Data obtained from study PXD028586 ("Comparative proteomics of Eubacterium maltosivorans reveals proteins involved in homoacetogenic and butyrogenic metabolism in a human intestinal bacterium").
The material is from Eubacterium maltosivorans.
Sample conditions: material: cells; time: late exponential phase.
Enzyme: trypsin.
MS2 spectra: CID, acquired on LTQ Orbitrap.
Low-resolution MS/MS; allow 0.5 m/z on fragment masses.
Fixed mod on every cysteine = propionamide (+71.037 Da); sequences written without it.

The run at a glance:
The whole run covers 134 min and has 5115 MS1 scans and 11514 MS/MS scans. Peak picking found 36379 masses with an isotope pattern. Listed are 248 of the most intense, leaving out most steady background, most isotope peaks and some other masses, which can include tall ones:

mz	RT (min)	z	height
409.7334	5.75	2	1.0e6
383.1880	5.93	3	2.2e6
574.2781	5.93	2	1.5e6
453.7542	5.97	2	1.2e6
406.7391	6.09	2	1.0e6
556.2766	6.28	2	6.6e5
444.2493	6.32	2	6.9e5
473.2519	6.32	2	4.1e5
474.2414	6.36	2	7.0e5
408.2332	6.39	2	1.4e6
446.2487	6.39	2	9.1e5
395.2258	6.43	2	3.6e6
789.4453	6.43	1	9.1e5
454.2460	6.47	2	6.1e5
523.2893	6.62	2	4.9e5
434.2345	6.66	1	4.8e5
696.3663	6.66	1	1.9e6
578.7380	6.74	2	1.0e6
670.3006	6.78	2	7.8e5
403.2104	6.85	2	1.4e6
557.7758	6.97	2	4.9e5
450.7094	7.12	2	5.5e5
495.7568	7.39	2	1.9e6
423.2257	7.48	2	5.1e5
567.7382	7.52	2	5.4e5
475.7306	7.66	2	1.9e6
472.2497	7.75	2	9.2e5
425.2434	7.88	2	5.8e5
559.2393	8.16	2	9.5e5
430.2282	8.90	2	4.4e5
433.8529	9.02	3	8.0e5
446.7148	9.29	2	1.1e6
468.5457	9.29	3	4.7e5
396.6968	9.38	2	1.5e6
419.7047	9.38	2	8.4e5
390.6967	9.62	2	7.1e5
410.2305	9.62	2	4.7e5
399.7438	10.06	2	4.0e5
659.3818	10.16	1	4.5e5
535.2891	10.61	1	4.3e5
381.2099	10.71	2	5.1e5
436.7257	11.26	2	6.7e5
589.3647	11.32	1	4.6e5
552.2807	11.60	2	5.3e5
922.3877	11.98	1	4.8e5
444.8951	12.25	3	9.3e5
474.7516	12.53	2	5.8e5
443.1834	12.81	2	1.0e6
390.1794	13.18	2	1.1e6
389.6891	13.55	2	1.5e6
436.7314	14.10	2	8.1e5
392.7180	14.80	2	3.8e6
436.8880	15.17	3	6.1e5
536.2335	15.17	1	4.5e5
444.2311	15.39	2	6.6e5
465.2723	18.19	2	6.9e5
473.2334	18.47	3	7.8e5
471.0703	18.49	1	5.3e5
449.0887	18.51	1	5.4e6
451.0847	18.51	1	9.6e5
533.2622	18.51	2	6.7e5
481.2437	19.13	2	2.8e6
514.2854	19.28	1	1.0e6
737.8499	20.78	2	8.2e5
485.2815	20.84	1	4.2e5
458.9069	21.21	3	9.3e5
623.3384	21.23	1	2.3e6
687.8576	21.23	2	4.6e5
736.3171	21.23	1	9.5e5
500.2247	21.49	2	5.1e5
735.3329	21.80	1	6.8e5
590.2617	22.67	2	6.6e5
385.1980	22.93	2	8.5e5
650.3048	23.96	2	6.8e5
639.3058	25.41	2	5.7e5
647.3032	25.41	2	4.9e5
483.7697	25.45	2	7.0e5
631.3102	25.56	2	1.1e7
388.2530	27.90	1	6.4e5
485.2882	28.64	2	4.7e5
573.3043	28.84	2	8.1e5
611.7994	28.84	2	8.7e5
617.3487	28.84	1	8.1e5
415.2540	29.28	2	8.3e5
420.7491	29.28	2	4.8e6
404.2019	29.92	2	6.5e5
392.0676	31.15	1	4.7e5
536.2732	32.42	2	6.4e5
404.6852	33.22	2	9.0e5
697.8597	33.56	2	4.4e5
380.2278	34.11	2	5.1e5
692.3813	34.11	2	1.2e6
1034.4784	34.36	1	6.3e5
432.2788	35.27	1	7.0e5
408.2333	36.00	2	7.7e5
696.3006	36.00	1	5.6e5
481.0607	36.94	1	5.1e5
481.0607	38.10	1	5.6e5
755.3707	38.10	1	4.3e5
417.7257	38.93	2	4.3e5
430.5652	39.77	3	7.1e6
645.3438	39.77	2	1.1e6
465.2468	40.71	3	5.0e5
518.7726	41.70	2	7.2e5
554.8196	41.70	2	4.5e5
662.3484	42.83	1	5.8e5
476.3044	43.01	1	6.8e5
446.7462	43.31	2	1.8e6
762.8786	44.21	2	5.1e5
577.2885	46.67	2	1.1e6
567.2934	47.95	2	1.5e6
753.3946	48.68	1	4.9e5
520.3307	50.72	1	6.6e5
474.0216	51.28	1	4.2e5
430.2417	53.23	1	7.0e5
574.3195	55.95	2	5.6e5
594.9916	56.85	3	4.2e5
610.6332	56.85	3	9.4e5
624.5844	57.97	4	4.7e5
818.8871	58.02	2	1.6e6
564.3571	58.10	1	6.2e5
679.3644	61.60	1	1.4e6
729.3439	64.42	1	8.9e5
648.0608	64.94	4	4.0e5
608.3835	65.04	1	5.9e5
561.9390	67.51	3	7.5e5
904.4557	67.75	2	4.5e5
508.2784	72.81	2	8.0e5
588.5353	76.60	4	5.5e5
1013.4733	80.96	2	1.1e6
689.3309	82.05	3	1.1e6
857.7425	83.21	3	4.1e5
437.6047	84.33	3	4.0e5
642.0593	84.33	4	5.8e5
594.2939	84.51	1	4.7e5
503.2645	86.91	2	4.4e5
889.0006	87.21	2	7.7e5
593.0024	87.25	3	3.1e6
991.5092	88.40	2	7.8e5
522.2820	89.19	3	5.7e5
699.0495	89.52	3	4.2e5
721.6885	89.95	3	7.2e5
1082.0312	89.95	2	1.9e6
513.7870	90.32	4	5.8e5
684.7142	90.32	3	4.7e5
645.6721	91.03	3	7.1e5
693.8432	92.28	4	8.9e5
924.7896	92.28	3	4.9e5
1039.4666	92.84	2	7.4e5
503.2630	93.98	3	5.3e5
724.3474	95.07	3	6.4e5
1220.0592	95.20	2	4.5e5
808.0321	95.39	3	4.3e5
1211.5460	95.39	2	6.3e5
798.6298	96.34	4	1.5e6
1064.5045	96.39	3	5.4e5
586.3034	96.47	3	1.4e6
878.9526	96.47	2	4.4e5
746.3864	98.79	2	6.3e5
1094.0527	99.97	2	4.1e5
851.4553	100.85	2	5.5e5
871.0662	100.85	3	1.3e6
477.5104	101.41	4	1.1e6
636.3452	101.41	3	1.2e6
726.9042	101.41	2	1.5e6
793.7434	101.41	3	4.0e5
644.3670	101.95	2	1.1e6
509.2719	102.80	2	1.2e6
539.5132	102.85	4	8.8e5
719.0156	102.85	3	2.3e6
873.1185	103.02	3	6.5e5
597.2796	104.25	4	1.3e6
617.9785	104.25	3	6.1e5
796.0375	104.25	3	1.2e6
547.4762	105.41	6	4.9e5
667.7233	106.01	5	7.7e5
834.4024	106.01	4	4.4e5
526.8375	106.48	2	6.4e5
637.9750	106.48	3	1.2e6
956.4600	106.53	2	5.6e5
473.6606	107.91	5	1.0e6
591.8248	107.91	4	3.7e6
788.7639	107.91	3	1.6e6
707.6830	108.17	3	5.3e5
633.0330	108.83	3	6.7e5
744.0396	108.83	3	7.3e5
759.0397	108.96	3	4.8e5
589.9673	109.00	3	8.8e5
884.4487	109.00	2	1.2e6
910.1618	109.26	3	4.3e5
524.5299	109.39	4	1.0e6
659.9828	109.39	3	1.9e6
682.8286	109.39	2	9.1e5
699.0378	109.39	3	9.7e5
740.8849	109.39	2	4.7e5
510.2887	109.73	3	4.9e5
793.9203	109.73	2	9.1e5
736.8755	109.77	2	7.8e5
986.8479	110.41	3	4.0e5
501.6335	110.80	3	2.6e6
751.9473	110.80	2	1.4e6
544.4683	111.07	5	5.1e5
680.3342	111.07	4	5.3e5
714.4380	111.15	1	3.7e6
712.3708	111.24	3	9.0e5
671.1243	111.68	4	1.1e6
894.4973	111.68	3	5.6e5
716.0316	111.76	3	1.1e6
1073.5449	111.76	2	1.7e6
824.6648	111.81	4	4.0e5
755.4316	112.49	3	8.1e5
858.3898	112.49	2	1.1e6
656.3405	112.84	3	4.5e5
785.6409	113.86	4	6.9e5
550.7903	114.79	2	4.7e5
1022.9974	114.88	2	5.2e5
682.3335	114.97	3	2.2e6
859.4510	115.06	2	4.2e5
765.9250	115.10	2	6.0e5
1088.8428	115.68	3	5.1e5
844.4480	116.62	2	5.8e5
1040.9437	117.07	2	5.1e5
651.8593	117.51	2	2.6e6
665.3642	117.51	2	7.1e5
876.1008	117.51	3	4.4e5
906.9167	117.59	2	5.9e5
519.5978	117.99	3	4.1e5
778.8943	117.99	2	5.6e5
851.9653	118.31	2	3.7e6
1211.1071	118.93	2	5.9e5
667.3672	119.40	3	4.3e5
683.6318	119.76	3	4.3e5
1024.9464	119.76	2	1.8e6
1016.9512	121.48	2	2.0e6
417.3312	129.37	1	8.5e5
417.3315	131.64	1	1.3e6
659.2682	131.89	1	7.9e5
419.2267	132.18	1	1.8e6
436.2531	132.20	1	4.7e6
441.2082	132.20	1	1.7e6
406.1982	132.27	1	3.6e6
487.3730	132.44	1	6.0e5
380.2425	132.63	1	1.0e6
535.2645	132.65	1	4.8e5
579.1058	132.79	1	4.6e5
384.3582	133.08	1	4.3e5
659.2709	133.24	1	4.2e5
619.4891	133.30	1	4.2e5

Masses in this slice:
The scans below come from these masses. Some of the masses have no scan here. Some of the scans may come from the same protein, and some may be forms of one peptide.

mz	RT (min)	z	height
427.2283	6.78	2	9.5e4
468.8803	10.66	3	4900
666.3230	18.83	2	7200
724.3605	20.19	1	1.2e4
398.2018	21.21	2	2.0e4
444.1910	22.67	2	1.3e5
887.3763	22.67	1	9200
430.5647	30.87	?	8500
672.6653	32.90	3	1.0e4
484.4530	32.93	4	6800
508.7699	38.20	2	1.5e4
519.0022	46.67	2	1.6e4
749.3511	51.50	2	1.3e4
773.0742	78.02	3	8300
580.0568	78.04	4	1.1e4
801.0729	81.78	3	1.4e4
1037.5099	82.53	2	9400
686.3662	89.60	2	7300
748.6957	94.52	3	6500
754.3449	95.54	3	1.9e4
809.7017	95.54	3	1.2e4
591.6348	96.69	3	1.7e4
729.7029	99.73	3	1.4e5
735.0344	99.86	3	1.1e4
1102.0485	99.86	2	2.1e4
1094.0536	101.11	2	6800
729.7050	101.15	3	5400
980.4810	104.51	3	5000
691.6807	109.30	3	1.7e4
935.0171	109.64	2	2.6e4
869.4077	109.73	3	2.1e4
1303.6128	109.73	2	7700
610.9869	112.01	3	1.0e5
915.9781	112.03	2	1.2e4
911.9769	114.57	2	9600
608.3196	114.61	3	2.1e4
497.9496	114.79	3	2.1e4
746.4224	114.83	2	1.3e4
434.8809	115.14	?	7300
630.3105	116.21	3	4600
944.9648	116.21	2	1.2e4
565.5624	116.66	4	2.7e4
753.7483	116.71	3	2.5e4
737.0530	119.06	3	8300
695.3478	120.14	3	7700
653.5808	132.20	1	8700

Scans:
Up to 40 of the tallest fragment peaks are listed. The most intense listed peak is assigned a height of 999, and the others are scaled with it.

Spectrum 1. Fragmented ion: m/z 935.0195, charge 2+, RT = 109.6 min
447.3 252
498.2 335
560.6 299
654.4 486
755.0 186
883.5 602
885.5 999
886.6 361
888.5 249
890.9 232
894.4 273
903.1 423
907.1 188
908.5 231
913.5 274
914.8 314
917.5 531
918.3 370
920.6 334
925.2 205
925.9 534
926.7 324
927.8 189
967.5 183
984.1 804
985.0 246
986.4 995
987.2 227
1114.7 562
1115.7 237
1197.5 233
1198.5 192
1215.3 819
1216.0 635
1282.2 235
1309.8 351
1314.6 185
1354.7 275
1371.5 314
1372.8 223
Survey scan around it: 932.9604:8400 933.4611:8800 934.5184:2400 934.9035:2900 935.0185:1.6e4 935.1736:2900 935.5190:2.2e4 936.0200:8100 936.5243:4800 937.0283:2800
Matches:
1) ALSLLGVTQTPEVLDNAK	fairly confident
Protein: 4Fe-4S dicluster domain-containing protein (CPZ25_006590, A0A4P9C6H4)
Fragment assignments: 885.5 y8+, 986.4 y9+, 883.5 b9+, 1114.7 y10+, 925.9 precursor-H2O++, 654.4 b7+, 886.6 y8+ isotope, 1309.8 b13+, 498.2 b5+, 1371.5 y13+, 560.6 y5+, 1354.7 y13-NH3+, 447.3 y4+, 1115.7 y10+ isotope, 1197.5 y11-H2O+, 1198.5 y11-H2O+ isotope, 1314.6 y12+, 967.5 b10-NH3+

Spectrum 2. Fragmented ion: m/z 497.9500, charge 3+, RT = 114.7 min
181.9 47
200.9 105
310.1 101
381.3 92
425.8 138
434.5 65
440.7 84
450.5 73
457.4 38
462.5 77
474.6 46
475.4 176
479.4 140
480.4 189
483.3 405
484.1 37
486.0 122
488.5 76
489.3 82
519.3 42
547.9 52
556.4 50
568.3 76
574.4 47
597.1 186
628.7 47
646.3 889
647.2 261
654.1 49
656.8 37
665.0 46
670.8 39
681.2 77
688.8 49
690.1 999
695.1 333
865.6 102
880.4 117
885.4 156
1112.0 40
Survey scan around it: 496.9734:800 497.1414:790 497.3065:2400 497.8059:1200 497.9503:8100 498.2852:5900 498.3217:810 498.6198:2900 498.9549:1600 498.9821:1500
Matches:
1) LSVNEVKDILAKY	confident
Protein: NADH-quinone oxidoreductase subunit NuoE (CPZ25_017155, A0A4P9CE48)
Fragment assignments: 690.1 y12++, 646.3 y11++, 597.1 y10++, 475.4 y8++, 885.4 b8+, 425.8 y7++, 200.9 b2+, 310.1 y2+, 381.3 y3+, 556.4 b10++, 181.9 y1+

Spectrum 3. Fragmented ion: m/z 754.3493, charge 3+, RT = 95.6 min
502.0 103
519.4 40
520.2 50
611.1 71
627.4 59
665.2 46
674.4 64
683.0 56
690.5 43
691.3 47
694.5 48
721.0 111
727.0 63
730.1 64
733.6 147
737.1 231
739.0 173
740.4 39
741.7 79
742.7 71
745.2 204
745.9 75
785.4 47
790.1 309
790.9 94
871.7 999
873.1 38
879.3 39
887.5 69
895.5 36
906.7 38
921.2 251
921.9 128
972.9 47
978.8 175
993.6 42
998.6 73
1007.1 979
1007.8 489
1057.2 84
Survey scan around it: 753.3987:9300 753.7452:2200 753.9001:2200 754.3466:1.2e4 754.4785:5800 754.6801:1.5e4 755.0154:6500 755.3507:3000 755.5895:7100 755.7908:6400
Matches:
1) TFGDVYGNDAGHLEFQYTAR	fairly confident
Protein: Propanediol utilization microcompartment protein PduB (CPZ25_010725, A0A4P9C8C6)
Fragment assignments: 871.7 y15++, 1007.1 y18++, 790.1 y14++, 921.2 y16++, 978.8 y17++, 739.0 b14++, 721.0 y19+++, 502.0 y13-H2O+++ or b5-H2O+, 674.4 b13++, 520.2 b5+, 785.4 y6+, 740.4 b7+

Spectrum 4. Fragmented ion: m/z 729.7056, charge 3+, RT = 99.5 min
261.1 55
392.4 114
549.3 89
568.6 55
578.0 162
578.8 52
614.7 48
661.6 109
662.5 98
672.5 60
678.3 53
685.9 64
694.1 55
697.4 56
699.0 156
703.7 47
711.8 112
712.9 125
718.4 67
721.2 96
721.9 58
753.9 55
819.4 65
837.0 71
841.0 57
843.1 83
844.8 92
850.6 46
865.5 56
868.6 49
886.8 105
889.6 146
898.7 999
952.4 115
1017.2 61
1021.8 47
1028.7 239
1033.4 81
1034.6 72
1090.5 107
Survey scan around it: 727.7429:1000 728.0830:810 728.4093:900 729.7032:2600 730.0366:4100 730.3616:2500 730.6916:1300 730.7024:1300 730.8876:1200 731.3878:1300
Matches:
1) EVGKPALEAMAGPAPSSTTPYI	fairly confident
Protein: Propanediol utilization microcompartment protein PduB (CPZ25_010725, A0A4P9C8C6)
Fragment assignments: 898.7 b19++, 1028.7 b21++, 578.0 b12++, 889.6 b19-H2O++, 392.4 y3+, 661.6 b14++, 1090.5 y11+, 549.3 b11++, 1033.4 y10+, 865.5 y8+, 753.9 b16++, 678.3 b7-NH3+

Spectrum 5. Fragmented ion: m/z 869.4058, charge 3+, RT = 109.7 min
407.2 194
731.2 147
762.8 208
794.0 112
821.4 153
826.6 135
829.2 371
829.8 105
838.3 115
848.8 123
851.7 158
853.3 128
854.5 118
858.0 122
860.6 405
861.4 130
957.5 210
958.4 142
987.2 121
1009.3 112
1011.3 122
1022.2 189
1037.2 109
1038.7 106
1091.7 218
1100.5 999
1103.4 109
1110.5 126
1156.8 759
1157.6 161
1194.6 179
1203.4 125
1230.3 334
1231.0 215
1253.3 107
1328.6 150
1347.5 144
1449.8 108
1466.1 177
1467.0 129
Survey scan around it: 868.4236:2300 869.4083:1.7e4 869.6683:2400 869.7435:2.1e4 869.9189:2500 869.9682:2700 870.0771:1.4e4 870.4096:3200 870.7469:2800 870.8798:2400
Matches:
1) TVAEMPAEQEEIEEAQEEGVIFK	fairly confident
Protein: 4Fe-4S dicluster domain-containing protein (CPZ25_006590, A0A4P9C6H4)
Fragment assignments: 1100.5 b20++, 1156.8 b21++, 1230.3 b22++, 1091.7 b20-H2O++, 957.5 b9+, 407.2 y3+, 1194.6 y21-H2O++, 821.4 y7+, 1328.6 b12+, 958.4 b9+ isotope, 1203.4 y21++, 794.0 b14++, 1103.4 y19++, 1253.3 y22++, 829.8 b15++

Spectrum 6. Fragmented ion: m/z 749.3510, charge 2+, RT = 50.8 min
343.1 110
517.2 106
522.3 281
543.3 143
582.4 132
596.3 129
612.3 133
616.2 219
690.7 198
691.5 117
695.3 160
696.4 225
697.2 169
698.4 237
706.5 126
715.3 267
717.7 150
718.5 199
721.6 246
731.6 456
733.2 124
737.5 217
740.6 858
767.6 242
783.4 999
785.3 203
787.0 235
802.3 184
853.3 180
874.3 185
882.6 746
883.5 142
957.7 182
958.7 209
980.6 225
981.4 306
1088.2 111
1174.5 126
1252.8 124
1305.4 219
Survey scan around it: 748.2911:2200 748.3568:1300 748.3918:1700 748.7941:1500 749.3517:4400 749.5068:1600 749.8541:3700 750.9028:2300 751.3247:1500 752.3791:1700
Matches:
1) ATNTEVVSCEFAR	confident
Protein: Propanediol utilization microcompartment protein PduB (CPZ25_010725, A0A4P9C8C6)
Fragment assignments: 783.4 y6+, 740.6 precursor-H2O++, 882.6 y7+, 981.4 y8+, 522.3 y4+, 715.3 b7+, 698.4 b7-NH3+, 696.4 y5+, 616.2 b6+, 785.3 b8-NH3+, 802.3 b8+, 883.5 y7+ isotope, 517.2 b5+

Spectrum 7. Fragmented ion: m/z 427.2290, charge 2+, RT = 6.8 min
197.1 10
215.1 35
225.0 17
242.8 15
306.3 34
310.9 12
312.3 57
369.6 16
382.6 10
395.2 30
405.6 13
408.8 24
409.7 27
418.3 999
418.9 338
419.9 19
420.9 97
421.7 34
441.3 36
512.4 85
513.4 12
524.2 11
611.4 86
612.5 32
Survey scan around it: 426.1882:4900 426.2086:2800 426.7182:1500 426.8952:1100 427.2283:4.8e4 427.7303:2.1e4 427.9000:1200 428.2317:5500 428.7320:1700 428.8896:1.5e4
Matches:
1) EIVAEHR	fairly confident
Protein: NADH-quinone oxidoreductase subunit NuoE (CPZ25_017155, A0A4P9CE48)
Fragment assignments: 418.3 precursor-H2O++, 611.4 y5+, 512.4 y4+, 312.3 y2+, 441.3 y3+, 215.1 a2+, 306.3 y5++, 612.5 y5+ isotope, 395.2 b4-H2O+, 513.4 y4+ isotope

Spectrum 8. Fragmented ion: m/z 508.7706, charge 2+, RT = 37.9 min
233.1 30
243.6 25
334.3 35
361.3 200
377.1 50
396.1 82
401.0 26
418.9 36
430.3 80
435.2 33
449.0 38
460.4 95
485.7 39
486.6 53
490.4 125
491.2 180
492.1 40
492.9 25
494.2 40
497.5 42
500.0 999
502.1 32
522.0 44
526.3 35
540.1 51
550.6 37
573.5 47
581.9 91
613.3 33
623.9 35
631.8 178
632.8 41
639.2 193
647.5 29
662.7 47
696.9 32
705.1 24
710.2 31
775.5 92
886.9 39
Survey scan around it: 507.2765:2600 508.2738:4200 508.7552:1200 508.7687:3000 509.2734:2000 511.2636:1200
Matches: no reliable match

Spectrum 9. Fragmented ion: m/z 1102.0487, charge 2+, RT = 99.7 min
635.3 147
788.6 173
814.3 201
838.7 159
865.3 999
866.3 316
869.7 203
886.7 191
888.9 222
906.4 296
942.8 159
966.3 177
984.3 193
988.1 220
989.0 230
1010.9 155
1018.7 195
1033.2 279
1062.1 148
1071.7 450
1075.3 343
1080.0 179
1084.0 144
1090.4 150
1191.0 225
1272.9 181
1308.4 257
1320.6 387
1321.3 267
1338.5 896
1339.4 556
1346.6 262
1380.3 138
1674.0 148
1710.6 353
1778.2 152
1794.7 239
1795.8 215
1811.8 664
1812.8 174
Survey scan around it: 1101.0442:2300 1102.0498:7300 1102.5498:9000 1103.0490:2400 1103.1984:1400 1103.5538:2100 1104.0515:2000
Against scan 4, this peptide measures about 15.99 Da heavier. Shared peaks include scan 4's y8+, y10+ and y11+. Moved by the same mass, divided by the ion's charge: that scan's b19++ to 906.4.
Matches:
1) EVGKPALEAM[Oxidation]AGPAPSSTTPYI	fairly confident
Protein: Propanediol utilization microcompartment protein PduB (CPZ25_010725, A0A4P9C8C6)
Fragment assignments: 865.3 y8+, 1338.5 b14+, 1811.8 b19+, 1339.4 b14+ isotope, 1320.6 b14-H2O+, 1710.6 b18+, 866.3 y8+ isotope, 906.4 b19++, 1033.2 y10+, 1308.4 y13+, 1794.7 b19-NH3+, 988.1 y20++, 1795.8 b19-NH3+ isotope, 1812.8 b19+ isotope, 1090.4 y11+

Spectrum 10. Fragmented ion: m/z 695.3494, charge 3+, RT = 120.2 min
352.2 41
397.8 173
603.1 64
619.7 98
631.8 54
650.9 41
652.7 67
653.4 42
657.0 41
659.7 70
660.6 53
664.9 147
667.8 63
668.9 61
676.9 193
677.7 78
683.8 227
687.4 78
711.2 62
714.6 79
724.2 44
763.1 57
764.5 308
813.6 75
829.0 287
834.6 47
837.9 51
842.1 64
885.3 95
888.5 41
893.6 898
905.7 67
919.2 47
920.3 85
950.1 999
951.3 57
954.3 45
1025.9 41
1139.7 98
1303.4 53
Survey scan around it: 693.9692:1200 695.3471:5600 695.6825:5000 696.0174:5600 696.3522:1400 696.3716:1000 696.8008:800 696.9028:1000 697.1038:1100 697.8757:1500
Matches:
1) GQLEETDWYDAFVAIAKK	tentative
Protein: 4Fe-4S dicluster domain-containing protein (CPZ25_006590, A0A4P9C6H4), if the peptide is right
Fragment assignments: 950.1 y16++, 893.6 y15++, 764.5 y13++, 829.0 y14++, 619.7 b10++, 885.3 y15-NH3++, 813.6 b14++, 905.7 b16++

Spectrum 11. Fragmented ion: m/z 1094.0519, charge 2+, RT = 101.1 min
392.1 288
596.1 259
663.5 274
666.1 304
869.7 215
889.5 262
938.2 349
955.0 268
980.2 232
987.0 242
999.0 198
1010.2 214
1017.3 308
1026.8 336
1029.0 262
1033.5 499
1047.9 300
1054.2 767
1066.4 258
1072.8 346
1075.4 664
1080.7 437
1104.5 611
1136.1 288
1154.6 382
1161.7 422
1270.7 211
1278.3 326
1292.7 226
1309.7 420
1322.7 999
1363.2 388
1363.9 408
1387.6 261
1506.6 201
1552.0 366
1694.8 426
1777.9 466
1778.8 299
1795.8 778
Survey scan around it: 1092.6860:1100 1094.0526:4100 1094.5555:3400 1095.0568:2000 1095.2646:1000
Compared with scan 9, the neutral mass is about 15.99 Da lighter. The peaks in common include that scan's y10+. Shifted by that mass, divided by the ion's charge: scan 9's b14+ to 1322.7, b18+ to 1694.8, b19+ to 1795.8, y13+ to 1292.7, y20++ to 980.2.
Matches:
1) EVGKPALEAMAGPAPSSTTPYI	fairly confident
Protein: Propanediol utilization microcompartment protein PduB (CPZ25_010725, A0A4P9C8C6)
Fragment assignments: 1322.7 b14+, 1795.8 b19+, 1033.5 y10+, 1777.9 b19-H2O+, 1694.8 b18+, 1161.7 y12+, 1363.9 y14+, 1154.6 b12+, 1026.8 b10+, 392.1 y3+, 663.5 y6-H2O+, 889.5 b19-H2O++, 980.2 y20++, 1292.7 y13+, 1506.6 b16+

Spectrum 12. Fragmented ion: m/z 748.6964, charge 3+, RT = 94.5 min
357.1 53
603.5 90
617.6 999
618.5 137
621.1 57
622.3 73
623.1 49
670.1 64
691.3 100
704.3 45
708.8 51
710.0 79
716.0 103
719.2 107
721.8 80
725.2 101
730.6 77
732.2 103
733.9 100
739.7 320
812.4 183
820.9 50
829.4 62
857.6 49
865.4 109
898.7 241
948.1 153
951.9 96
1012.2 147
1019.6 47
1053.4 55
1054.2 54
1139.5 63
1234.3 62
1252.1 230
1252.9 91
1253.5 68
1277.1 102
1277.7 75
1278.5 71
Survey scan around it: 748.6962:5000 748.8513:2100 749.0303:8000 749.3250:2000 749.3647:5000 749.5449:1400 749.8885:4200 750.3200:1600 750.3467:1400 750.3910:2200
Matches:
1) GYEVTAINEHGEVIEDLAER	fairly confident
Protein: DNA-directed RNA polymerase subunit beta' (rpoC, A0A4P9C8M9)
Fragment assignments: 898.7 y16++, 812.4 y14++ or b15-H2O++, 948.1 y17++, 732.2 y6+, 691.3 b13-H2O++, 603.5 y5+, 621.1 b6+, 357.1 y3-H2O+

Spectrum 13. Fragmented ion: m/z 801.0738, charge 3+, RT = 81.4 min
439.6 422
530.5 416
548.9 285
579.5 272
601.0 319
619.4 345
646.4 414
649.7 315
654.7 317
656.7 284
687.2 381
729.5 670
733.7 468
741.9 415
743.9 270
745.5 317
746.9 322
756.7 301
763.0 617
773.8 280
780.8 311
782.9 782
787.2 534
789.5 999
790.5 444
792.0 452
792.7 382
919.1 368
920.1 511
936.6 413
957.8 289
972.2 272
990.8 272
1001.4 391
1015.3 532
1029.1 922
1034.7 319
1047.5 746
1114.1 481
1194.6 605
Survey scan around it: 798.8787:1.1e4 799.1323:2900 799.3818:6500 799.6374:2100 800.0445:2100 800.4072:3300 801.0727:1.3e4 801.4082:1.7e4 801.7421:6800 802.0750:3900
Matches:
1) DTKGGAGHGSLIIFGAEDVSDAKR	fairly confident
Protein: Propanediol utilization microcompartment protein PduB (CPZ25_010725, A0A4P9C8C6)
Fragment assignments: 1029.1 y21++, 1047.5 y10+, 763.0 y23+++, 1194.6 y11+, 1114.1 b23++, 530.5 b6+, 741.9 b16++, 936.6 y18++, 654.7 y12++, 972.2 y19++

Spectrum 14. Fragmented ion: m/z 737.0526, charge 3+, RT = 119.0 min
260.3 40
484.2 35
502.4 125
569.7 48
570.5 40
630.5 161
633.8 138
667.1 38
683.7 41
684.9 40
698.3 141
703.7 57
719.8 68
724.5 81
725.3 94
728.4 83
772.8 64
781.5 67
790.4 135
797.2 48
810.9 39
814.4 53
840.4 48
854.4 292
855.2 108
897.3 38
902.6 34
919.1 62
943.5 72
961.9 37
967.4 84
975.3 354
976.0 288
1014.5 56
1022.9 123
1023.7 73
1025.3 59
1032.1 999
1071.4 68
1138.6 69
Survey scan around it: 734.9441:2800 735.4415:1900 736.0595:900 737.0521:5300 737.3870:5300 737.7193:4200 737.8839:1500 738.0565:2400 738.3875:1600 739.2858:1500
Matches:
1) ANYGKDFTAGIGAEAIQELLK	confident
Protein: DNA-directed RNA polymerase subunit beta' (rpoC, A0A4P9C8M9)
Fragment assignments: 1032.1 b20++, 975.3 b19++, 854.4 b17++, 630.5 y5+, 698.3 b14++, 633.8 b13++, 790.4 b16++, 502.4 y4+, 1022.9 b20-H2O++, 943.5 y8+, 1138.6 b11+, 919.1 b18++, 1025.3 b10+, 1014.5 y9+, 814.4 y7+, 569.7 b11++, 260.3 y2+, 897.3 b8+, 484.2 y4-H2O+, 902.6 y17++

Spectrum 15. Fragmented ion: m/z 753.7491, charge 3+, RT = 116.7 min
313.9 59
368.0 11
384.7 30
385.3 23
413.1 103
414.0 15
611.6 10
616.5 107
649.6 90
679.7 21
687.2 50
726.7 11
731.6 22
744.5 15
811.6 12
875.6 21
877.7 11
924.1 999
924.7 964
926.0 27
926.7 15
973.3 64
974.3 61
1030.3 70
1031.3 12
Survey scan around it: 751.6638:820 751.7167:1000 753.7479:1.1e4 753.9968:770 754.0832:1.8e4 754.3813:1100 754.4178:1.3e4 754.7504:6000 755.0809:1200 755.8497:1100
Matches:
1) AELVPIDNLDVVKEIVAEHR	fairly confident
Protein: NADH-quinone oxidoreductase subunit NuoE (CPZ25_017155, A0A4P9CE48)
Fragment assignments: 924.1 y16++, 616.5 y16+++, 413.1 b4+, 649.6 y17+++, 1030.3 y18++, 973.3 y17++, 313.9 b3+, 687.2 y18+++, 875.6 y15++, 414.0 b4+ isotope

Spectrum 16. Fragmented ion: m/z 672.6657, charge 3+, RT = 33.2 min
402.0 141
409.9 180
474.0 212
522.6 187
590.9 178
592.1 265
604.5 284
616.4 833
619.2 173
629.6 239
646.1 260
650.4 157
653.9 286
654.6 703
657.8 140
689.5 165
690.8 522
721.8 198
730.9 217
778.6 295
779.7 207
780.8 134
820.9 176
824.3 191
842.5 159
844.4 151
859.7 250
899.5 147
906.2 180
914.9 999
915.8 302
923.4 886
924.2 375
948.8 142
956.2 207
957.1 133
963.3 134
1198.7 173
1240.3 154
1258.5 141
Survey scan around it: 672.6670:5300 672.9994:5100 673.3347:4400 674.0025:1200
Matches:
1) AVQEERENLEKDDELAK	confident
Protein: DNA-directed RNA polymerase subunit beta' (rpoC, A0A4P9C8M9)
Fragment assignments: 923.4 y15++, 616.4 y15+++, 859.7 y14++, 824.3 b7-H2O+, 409.9 y7++, 590.9 b10-H2O++, 1198.7 b10+, 842.5 b7+

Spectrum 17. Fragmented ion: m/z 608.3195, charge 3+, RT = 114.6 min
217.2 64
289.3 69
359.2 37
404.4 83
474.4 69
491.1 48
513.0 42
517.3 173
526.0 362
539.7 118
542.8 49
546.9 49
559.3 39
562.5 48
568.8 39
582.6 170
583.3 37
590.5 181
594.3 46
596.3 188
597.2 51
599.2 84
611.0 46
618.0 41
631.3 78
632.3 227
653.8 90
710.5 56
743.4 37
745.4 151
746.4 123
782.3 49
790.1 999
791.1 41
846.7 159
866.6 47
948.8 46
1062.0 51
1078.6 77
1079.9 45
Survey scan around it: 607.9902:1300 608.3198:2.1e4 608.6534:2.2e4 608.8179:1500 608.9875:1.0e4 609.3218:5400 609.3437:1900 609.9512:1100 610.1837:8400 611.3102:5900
Matches:
1) MINEVLHQIIDLDNR	confident
Protein: ATPase (CPZ25_004470, A0A4P9C583)
Fragment assignments: 790.1 y13++, 632.3 y5+, 596.3 b10++, 517.3 y4+, 846.7 y14++, 745.4 y6+, 539.7 b9++, 653.8 b11++, 404.4 y3+, 1078.6 b9+, 289.3 y2+, 474.4 b8-H2O++, 217.2 a2+, 710.5 b12++, 562.5 y9++, 359.2 b3+

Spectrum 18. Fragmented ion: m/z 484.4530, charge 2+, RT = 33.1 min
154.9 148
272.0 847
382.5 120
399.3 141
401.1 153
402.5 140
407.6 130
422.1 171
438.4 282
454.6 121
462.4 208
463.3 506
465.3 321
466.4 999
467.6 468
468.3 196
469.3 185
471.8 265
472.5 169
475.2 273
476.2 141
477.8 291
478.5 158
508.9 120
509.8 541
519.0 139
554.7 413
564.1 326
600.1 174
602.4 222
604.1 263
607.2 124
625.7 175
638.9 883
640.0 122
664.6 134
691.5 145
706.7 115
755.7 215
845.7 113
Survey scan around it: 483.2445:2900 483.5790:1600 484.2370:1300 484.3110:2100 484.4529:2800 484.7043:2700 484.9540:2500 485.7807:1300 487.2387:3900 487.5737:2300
Matches: none found

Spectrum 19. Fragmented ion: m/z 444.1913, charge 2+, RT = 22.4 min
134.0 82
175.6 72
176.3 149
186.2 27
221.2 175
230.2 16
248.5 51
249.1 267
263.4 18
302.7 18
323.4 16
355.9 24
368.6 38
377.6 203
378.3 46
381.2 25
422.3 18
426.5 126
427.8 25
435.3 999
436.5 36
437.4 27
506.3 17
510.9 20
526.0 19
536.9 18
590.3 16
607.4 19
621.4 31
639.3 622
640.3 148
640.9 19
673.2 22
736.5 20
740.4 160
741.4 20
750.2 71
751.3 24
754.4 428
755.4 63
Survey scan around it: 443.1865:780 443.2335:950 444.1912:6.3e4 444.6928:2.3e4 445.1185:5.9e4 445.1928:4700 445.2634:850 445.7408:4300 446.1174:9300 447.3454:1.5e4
Matches:
1) FTKDFDD	fairly confident
Protein: Stress-responsive transcriptional regulator PspC (CPZ25_002870, A0A4P9C4Q0)
Fragment assignments: 435.3 precursor-H2O++, 639.3 y5+, 754.4 b6+, 249.1 y2+ or b2+, 377.6 b6++, 221.2 a2+, 740.4 y6+, 640.3 y5+ isotope, 134.0 y1+, 755.4 b6+ isotope, 741.4 y6+ isotope

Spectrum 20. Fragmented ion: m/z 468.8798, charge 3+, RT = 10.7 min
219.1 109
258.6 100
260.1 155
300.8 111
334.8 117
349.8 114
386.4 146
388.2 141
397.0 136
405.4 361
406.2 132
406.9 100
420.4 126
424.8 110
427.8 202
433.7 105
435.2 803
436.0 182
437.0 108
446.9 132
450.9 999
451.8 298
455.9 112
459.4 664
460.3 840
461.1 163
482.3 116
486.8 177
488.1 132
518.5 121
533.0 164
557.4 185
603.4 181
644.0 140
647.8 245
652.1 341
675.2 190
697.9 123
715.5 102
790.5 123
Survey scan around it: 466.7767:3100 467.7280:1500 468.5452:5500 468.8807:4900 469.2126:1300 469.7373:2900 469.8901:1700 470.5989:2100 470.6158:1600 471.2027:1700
Matches: unassigned

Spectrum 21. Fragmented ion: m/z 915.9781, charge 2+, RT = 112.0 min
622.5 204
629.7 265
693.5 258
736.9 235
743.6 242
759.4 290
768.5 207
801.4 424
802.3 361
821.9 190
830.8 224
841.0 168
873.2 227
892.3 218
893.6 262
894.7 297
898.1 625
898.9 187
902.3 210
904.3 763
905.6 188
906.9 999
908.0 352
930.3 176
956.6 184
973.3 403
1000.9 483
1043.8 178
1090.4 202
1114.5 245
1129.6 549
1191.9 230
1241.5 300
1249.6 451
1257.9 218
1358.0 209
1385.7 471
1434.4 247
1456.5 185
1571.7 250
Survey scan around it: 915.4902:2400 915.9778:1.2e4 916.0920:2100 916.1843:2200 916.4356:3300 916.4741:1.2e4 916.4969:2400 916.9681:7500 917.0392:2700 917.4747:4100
Matches:
1) MVDLDQEAAVLKEELK	confident
Protein: DNA-directed RNA polymerase subunit beta' (rpoC, A0A4P9C8M9)
Fragment assignments: 906.9 precursor-H2O++, 1129.6 y10+, 801.4 y14++, 973.3 b9+, 759.4 y6+, 1571.7 b14+, 743.6 y13++, 902.3 b8+

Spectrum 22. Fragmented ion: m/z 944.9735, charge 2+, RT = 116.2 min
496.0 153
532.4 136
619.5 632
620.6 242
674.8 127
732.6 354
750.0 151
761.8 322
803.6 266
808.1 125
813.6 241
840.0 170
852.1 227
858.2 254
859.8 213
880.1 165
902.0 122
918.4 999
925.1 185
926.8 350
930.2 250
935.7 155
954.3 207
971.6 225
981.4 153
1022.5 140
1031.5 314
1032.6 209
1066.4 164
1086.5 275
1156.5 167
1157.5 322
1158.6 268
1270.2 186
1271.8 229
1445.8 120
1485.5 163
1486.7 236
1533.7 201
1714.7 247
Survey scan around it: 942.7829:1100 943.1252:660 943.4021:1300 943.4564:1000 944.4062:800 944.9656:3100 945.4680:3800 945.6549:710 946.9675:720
Matches:
1) ADGLSTEALIDALSQNDR	fairly confident
Protein: Peptidase S8/S53 domain-containing protein (CPZ25_015445, A0A4P9CB10)
Fragment assignments: 918.4 y8+, 619.5 y5+, 732.6 y6+, 1157.5 b12+, 1031.5 y9+, 1086.5 b11+, 1158.6 b12+ isotope, 858.2 b9+, 1714.7 b17+, 620.6 y5+ isotope, 852.1 y16++, 971.6 b10+, 1032.6 y9+ isotope, 1485.5 b15+, 532.4 y4+, 1445.8 y13+

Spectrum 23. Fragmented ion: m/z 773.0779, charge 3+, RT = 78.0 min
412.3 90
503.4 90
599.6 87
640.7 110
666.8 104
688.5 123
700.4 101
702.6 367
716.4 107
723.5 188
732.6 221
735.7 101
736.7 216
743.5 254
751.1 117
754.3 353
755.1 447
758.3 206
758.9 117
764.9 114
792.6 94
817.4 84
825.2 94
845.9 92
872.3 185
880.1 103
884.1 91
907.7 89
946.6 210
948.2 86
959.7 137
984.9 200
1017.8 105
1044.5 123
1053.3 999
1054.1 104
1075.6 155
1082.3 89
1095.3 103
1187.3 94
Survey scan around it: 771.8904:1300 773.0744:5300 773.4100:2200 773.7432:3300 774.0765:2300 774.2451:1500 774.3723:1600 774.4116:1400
Matches:
1) IVADTKDELKEEETNVITAAK	confident
Protein: ATPase (CPZ25_004470, A0A4P9C583)
Fragment assignments: 1053.3 y19++, 702.6 y19+++, 743.5 b7+, 946.6 y9+, 723.5 y13++, 872.3 b8+, 1075.6 y10+, 751.1 b13++, 716.4 y7+, 1017.8 y18++, 666.8 y12++, 735.7 y20+++, 792.6 b14-H2O++, 503.4 y5+, 817.4 y8+

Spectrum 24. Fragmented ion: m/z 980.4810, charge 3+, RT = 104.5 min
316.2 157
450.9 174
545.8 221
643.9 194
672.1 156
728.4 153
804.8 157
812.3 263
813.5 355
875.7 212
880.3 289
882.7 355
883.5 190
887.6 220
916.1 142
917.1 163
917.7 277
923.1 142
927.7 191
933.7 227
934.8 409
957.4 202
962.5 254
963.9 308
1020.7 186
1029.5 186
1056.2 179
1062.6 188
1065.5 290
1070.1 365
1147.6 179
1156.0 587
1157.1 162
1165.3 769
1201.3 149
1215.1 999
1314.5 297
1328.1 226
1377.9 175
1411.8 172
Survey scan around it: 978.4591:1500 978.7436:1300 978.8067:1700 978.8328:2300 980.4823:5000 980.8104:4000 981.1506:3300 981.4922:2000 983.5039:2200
Matches:
1) TGAGPQVFAADEAVKATNTEVVSCEFAR	fairly confident
Protein: Propanediol utilization microcompartment protein PduB (CPZ25_010725, A0A4P9C8C6)
Fragment assignments: 1215.1 y22++, 1165.3 y21++, 1156.0 y21-H2O++, 1070.1 b22-H2O++, 813.5 y14++, 1314.5 b14+, 812.3 b9-NH3+, 927.7 y26+++, 1020.7 y18++ or b21-H2O++, 1029.5 b21++, 1056.2 y19++

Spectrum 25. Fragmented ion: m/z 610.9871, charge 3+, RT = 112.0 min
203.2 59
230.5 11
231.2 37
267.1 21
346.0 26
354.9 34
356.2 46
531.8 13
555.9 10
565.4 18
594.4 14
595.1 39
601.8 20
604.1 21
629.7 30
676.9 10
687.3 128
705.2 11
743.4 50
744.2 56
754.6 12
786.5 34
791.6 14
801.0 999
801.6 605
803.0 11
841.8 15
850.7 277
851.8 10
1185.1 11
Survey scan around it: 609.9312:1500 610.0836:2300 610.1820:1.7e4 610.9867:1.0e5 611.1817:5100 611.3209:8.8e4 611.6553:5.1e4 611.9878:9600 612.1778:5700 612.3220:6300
Matches:
1) MVDLDQEAAVLKEELK	confident
Protein: DNA-directed RNA polymerase subunit beta' (rpoC, A0A4P9C8M9)
Fragment assignments: 801.0 y14++, 850.7 y15++, 687.3 y12++, 203.2 a2+, 743.4 y13++, 231.2 b2+, 786.5 b14++, 629.7 y11++, 346.0 b3+

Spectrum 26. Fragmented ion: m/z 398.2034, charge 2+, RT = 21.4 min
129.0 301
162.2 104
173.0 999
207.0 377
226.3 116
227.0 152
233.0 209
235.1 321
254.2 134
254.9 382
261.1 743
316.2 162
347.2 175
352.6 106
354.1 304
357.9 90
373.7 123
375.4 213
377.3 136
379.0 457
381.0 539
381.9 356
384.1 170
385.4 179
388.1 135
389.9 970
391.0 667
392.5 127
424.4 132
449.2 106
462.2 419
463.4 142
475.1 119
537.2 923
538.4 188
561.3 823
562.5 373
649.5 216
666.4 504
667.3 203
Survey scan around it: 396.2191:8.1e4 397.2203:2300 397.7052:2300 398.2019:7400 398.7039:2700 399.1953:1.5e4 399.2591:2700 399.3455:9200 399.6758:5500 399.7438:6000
Matches:
1) FSVDATR	tentative
Protein: NADH-quinone oxidoreductase subunit NuoE (CPZ25_017155, A0A4P9CE48), if the peptide is right
Fragment assignments: 561.3 y5+, 462.2 y4+, 207.0 a2+, 562.5 y5+ isotope, 235.1 b2+, 347.2 y3+, 316.2 b3-H2O+, 463.4 y4+ isotope, 449.2 b4+

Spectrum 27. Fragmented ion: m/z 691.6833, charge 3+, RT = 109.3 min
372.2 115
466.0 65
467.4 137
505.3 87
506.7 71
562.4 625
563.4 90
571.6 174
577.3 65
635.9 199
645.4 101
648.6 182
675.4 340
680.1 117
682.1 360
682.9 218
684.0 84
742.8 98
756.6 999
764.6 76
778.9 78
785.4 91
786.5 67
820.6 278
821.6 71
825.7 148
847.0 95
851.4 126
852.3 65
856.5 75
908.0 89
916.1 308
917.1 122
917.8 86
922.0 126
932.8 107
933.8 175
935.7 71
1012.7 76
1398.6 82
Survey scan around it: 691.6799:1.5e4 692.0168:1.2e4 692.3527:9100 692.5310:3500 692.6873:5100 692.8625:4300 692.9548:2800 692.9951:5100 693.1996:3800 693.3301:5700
Matches:
1) NKELREEIEEQLGAAMGR	confident
Protein: V-type ATP synthase subunit D (atpD, A0A4P9C6T3)
Fragment assignments: 756.6 b12++, 562.4 y6+, 675.4 y7+, 916.1 y16++, 820.6 b14++, 635.9 b10++, 571.6 b9++, 851.4 y15++, 372.2 b3+, 932.8 y9+, 847.0 b15-H2O++, 563.4 y6+ isotope, 505.3 y5+, 1398.6 b11+, 1012.7 b8+

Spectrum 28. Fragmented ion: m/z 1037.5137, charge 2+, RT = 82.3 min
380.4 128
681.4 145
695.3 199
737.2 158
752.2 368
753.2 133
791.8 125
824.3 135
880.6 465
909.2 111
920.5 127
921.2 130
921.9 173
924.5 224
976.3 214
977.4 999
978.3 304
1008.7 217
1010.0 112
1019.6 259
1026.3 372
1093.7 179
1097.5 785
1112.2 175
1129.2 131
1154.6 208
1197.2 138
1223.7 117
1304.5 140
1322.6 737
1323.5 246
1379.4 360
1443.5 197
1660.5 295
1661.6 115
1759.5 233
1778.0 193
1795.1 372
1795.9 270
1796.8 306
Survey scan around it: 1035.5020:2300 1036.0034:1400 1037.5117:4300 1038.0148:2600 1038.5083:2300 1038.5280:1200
Against scan 11, the neutral mass is about 113.08 Da lighter. The peaks in common include that scan's b10+, b12+ and b14+. Moved by the same mass: scan 11's y10+ to 920.5 (y9+ here).
Matches:
1) EVGKPALEAMAGPAPSSTTPY	fairly confident
Protein: Propanediol utilization microcompartment protein PduB (CPZ25_010725, A0A4P9C8C6)
Fragment assignments: 977.4 y10+, 1097.5 b11+, 1322.6 b14+, 1026.3 b10+, 752.2 y7+, 1379.4 y14+, 978.3 y10+ isotope, 1660.5 y17+, 1323.5 b14+ isotope, 1154.6 b12+, 695.3 b7+, 1778.0 b19-H2O+, 1304.5 b14-H2O+, 824.3 b8+, 753.2 y7+ isotope, 920.5 y9+, 1661.6 y17+ isotope

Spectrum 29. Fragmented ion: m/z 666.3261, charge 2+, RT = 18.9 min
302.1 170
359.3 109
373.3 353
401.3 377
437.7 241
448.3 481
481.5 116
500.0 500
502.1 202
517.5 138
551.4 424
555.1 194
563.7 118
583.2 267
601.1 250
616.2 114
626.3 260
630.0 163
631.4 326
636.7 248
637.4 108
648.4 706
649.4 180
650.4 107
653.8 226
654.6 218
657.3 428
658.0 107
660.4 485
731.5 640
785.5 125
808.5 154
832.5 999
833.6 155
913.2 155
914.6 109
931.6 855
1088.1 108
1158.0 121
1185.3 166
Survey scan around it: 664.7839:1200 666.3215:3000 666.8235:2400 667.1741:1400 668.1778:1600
Matches:
1) TEAVVTAPDGESR	confident
Protein: DNA-directed RNA polymerase subunit beta' (rpoC, A0A4P9C8M9)
Fragment assignments: 832.5 y8+, 931.6 y9+, 731.5 y7+, 660.4 y6+, 448.3 y4+, 657.3 precursor-H2O++, 551.4 y11++, 401.3 b4+, 373.3 a4+ or y3-H2O+, 302.1 b3+, 833.6 y8+ isotope, 914.6 y9-NH3+

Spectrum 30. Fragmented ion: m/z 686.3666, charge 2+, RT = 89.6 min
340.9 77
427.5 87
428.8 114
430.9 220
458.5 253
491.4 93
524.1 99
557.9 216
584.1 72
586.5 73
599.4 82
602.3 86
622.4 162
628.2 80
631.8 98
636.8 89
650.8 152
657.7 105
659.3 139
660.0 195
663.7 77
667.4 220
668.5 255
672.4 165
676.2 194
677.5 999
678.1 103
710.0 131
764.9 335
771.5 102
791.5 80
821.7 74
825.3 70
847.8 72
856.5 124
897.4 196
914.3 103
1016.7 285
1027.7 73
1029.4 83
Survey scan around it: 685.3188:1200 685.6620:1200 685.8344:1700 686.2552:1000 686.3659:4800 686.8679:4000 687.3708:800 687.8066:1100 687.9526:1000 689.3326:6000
Matches:
1) QNIMNVDVPTIK	fairly confident
Protein: V-type ATP synthase subunit D (atpD, A0A4P9C6T3)
Fragment assignments: 677.5 precursor-H2O++, 1016.7 y9+, 458.5 y4+, 897.4 b8-NH3+, 672.4 y6+, 622.4 y11++, 914.3 b8+, 771.5 y7+, 584.1 b5-NH3+

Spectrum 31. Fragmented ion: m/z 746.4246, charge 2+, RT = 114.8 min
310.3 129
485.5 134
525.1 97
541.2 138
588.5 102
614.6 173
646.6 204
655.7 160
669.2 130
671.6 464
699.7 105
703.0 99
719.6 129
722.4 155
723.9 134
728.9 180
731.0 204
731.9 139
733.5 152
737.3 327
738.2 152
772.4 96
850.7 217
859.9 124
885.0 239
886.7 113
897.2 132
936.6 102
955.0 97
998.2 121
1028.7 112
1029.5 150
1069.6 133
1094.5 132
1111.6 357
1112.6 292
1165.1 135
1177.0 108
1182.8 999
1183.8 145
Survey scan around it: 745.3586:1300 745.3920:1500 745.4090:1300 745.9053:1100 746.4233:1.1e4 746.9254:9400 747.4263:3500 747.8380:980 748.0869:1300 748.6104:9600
Matches:
1) LSVNEVKDILAKY	confident
Protein: NADH-quinone oxidoreductase subunit NuoE (CPZ25_017155, A0A4P9CE48)
Fragment assignments: 1182.8 b11+, 1111.6 b10+, 737.3 precursor-H2O++, 1112.6 b10+ isotope, 850.7 y7+, 646.6 y11++, 722.4 y6+, 1183.8 b11+ isotope, 310.3 y2+

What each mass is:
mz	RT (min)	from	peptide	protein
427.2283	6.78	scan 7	EIVAEHR	NADH-quinone oxidoreductase subunit NuoE (A0A4P9CE48)
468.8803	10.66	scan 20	unknown	-
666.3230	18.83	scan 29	TEAVVTAPDGESR	rpoC
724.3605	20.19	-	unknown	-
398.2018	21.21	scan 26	FSVDATR (uncertain)	NADH-quinone oxidoreductase subunit NuoE (A0A4P9CE48), if the peptide is right
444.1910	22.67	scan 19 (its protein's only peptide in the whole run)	FTKDFDD	Stress-responsive transcriptional regulator PspC (A0A4P9C4Q0) (rests on one peptide)
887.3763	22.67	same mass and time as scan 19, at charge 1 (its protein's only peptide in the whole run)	FTKDFDD	Stress-responsive transcriptional regulator PspC (A0A4P9C4Q0) (rests on one peptide)
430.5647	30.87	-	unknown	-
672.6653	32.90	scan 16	AVQEERENLEKDDELAK	rpoC
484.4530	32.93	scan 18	unknown	-
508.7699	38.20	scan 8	unknown	-
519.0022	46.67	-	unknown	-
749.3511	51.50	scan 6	ATNTEVVSCEFAR	Propanediol utilization microcompartment protein PduB (A0A4P9C8C6)
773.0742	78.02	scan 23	IVADTKDELKEEETNVITAAK	ATPase (A0A4P9C583)
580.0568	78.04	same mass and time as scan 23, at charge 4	IVADTKDELKEEETNVITAAK	ATPase (A0A4P9C583)
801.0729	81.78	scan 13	DTKGGAGHGSLIIFGAEDVSDAKR	Propanediol utilization microcompartment protein PduB (A0A4P9C8C6)
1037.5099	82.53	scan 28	EVGKPALEAMAGPAPSSTTPY	Propanediol utilization microcompartment protein PduB (A0A4P9C8C6)
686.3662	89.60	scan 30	QNIMNVDVPTIK	atpD
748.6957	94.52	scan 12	GYEVTAINEHGEVIEDLAER	rpoC
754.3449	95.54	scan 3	TFGDVYGNDAGHLEFQYTAR	Propanediol utilization microcompartment protein PduB (A0A4P9C8C6)
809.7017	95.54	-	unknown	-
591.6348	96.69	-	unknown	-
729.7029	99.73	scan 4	EVGKPALEAMAGPAPSSTTPYI	Propanediol utilization microcompartment protein PduB (A0A4P9C8C6)
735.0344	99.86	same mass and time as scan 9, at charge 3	EVGKPALEAM[Oxidation]AGPAPSSTTPYI	Propanediol utilization microcompartment protein PduB (A0A4P9C8C6)
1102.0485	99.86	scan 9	EVGKPALEAM[Oxidation]AGPAPSSTTPYI	Propanediol utilization microcompartment protein PduB (A0A4P9C8C6)
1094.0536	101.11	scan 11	EVGKPALEAMAGPAPSSTTPYI	Propanediol utilization microcompartment protein PduB (A0A4P9C8C6)
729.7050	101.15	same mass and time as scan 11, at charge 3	EVGKPALEAMAGPAPSSTTPYI	Propanediol utilization microcompartment protein PduB (A0A4P9C8C6)
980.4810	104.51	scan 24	TGAGPQVFAADEAVKATNTEVVSCEFAR	Propanediol utilization microcompartment protein PduB (A0A4P9C8C6)
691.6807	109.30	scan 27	NKELREEIEEQLGAAMGR	atpD
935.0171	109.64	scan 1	ALSLLGVTQTPEVLDNAK	4Fe-4S dicluster domain-containing protein (A0A4P9C6H4)
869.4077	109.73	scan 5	TVAEMPAEQEEIEEAQEEGVIFK	4Fe-4S dicluster domain-containing protein (A0A4P9C6H4)
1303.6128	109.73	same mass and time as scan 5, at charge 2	TVAEMPAEQEEIEEAQEEGVIFK	4Fe-4S dicluster domain-containing protein (A0A4P9C6H4)
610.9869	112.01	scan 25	MVDLDQEAAVLKEELK	rpoC
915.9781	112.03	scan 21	MVDLDQEAAVLKEELK	rpoC
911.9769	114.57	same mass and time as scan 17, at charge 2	MINEVLHQIIDLDNR	ATPase (A0A4P9C583)
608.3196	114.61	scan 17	MINEVLHQIIDLDNR	ATPase (A0A4P9C583)
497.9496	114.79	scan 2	LSVNEVKDILAKY	NADH-quinone oxidoreductase subunit NuoE (A0A4P9CE48)
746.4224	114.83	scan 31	LSVNEVKDILAKY	NADH-quinone oxidoreductase subunit NuoE (A0A4P9CE48)
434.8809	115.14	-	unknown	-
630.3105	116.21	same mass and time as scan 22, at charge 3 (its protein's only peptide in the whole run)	ADGLSTEALIDALSQNDR	Peptidase S8/S53 domain-containing protein (A0A4P9CB10) (rests on one peptide)
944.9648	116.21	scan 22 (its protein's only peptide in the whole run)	ADGLSTEALIDALSQNDR	Peptidase S8/S53 domain-containing protein (A0A4P9CB10) (rests on one peptide)
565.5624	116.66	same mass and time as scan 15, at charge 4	AELVPIDNLDVVKEIVAEHR	NADH-quinone oxidoreductase subunit NuoE (A0A4P9CE48)
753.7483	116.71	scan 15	AELVPIDNLDVVKEIVAEHR	NADH-quinone oxidoreductase subunit NuoE (A0A4P9CE48)
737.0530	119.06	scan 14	ANYGKDFTAGIGAEAIQELLK	rpoC
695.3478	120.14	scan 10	GQLEETDWYDAFVAIAKK (uncertain)	4Fe-4S dicluster domain-containing protein (A0A4P9C6H4), if the peptide is right
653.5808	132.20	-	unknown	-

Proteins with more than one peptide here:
- Scans 1 and 5: 2 peptides of 4Fe-4S dicluster domain-containing protein (CPZ25_006590, A0A4P9C6H4). These scans cover residues 356-378 and 993-1010 of its 1168 residues. Scan 10 may belong here too.
- Scans 2, 7, 15 and 31: 3 peptides of NADH-quinone oxidoreductase subunit NuoE (CPZ25_017155, A0A4P9CE48). These scans cover residues 2-21 and 144-156 of its 156 residues. Scan 26 may belong here too.
- Scans 3, 4, 6, 9, 11, 13, 24 and 28: 6 peptides of Propanediol utilization microcompartment protein PduB (CPZ25_010725, A0A4P9C8C6). These scans cover residues 78-129, 141-160 and 240-261 of its 261 residues.
- Scans 12, 14, 16, 21, 25 and 29: 5 peptides of DNA-directed RNA polymerase subunit beta' (rpoC, A0A4P9C8M9). These scans cover residues 161-197, 800-819, 964-976 and 1207-1223 of its 1250 residues.
- Scans 17 and 23: 2 peptides of ATPase (CPZ25_004470, A0A4P9C583). These scans cover residues 1-15 and 30-50 of its 105 residues.
- Scans 27 and 30: 2 peptides of V-type ATP synthase subunit D (atpD, A0A4P9C6T3). These scans cover residues 47-64 and 95-106 of its 211 residues.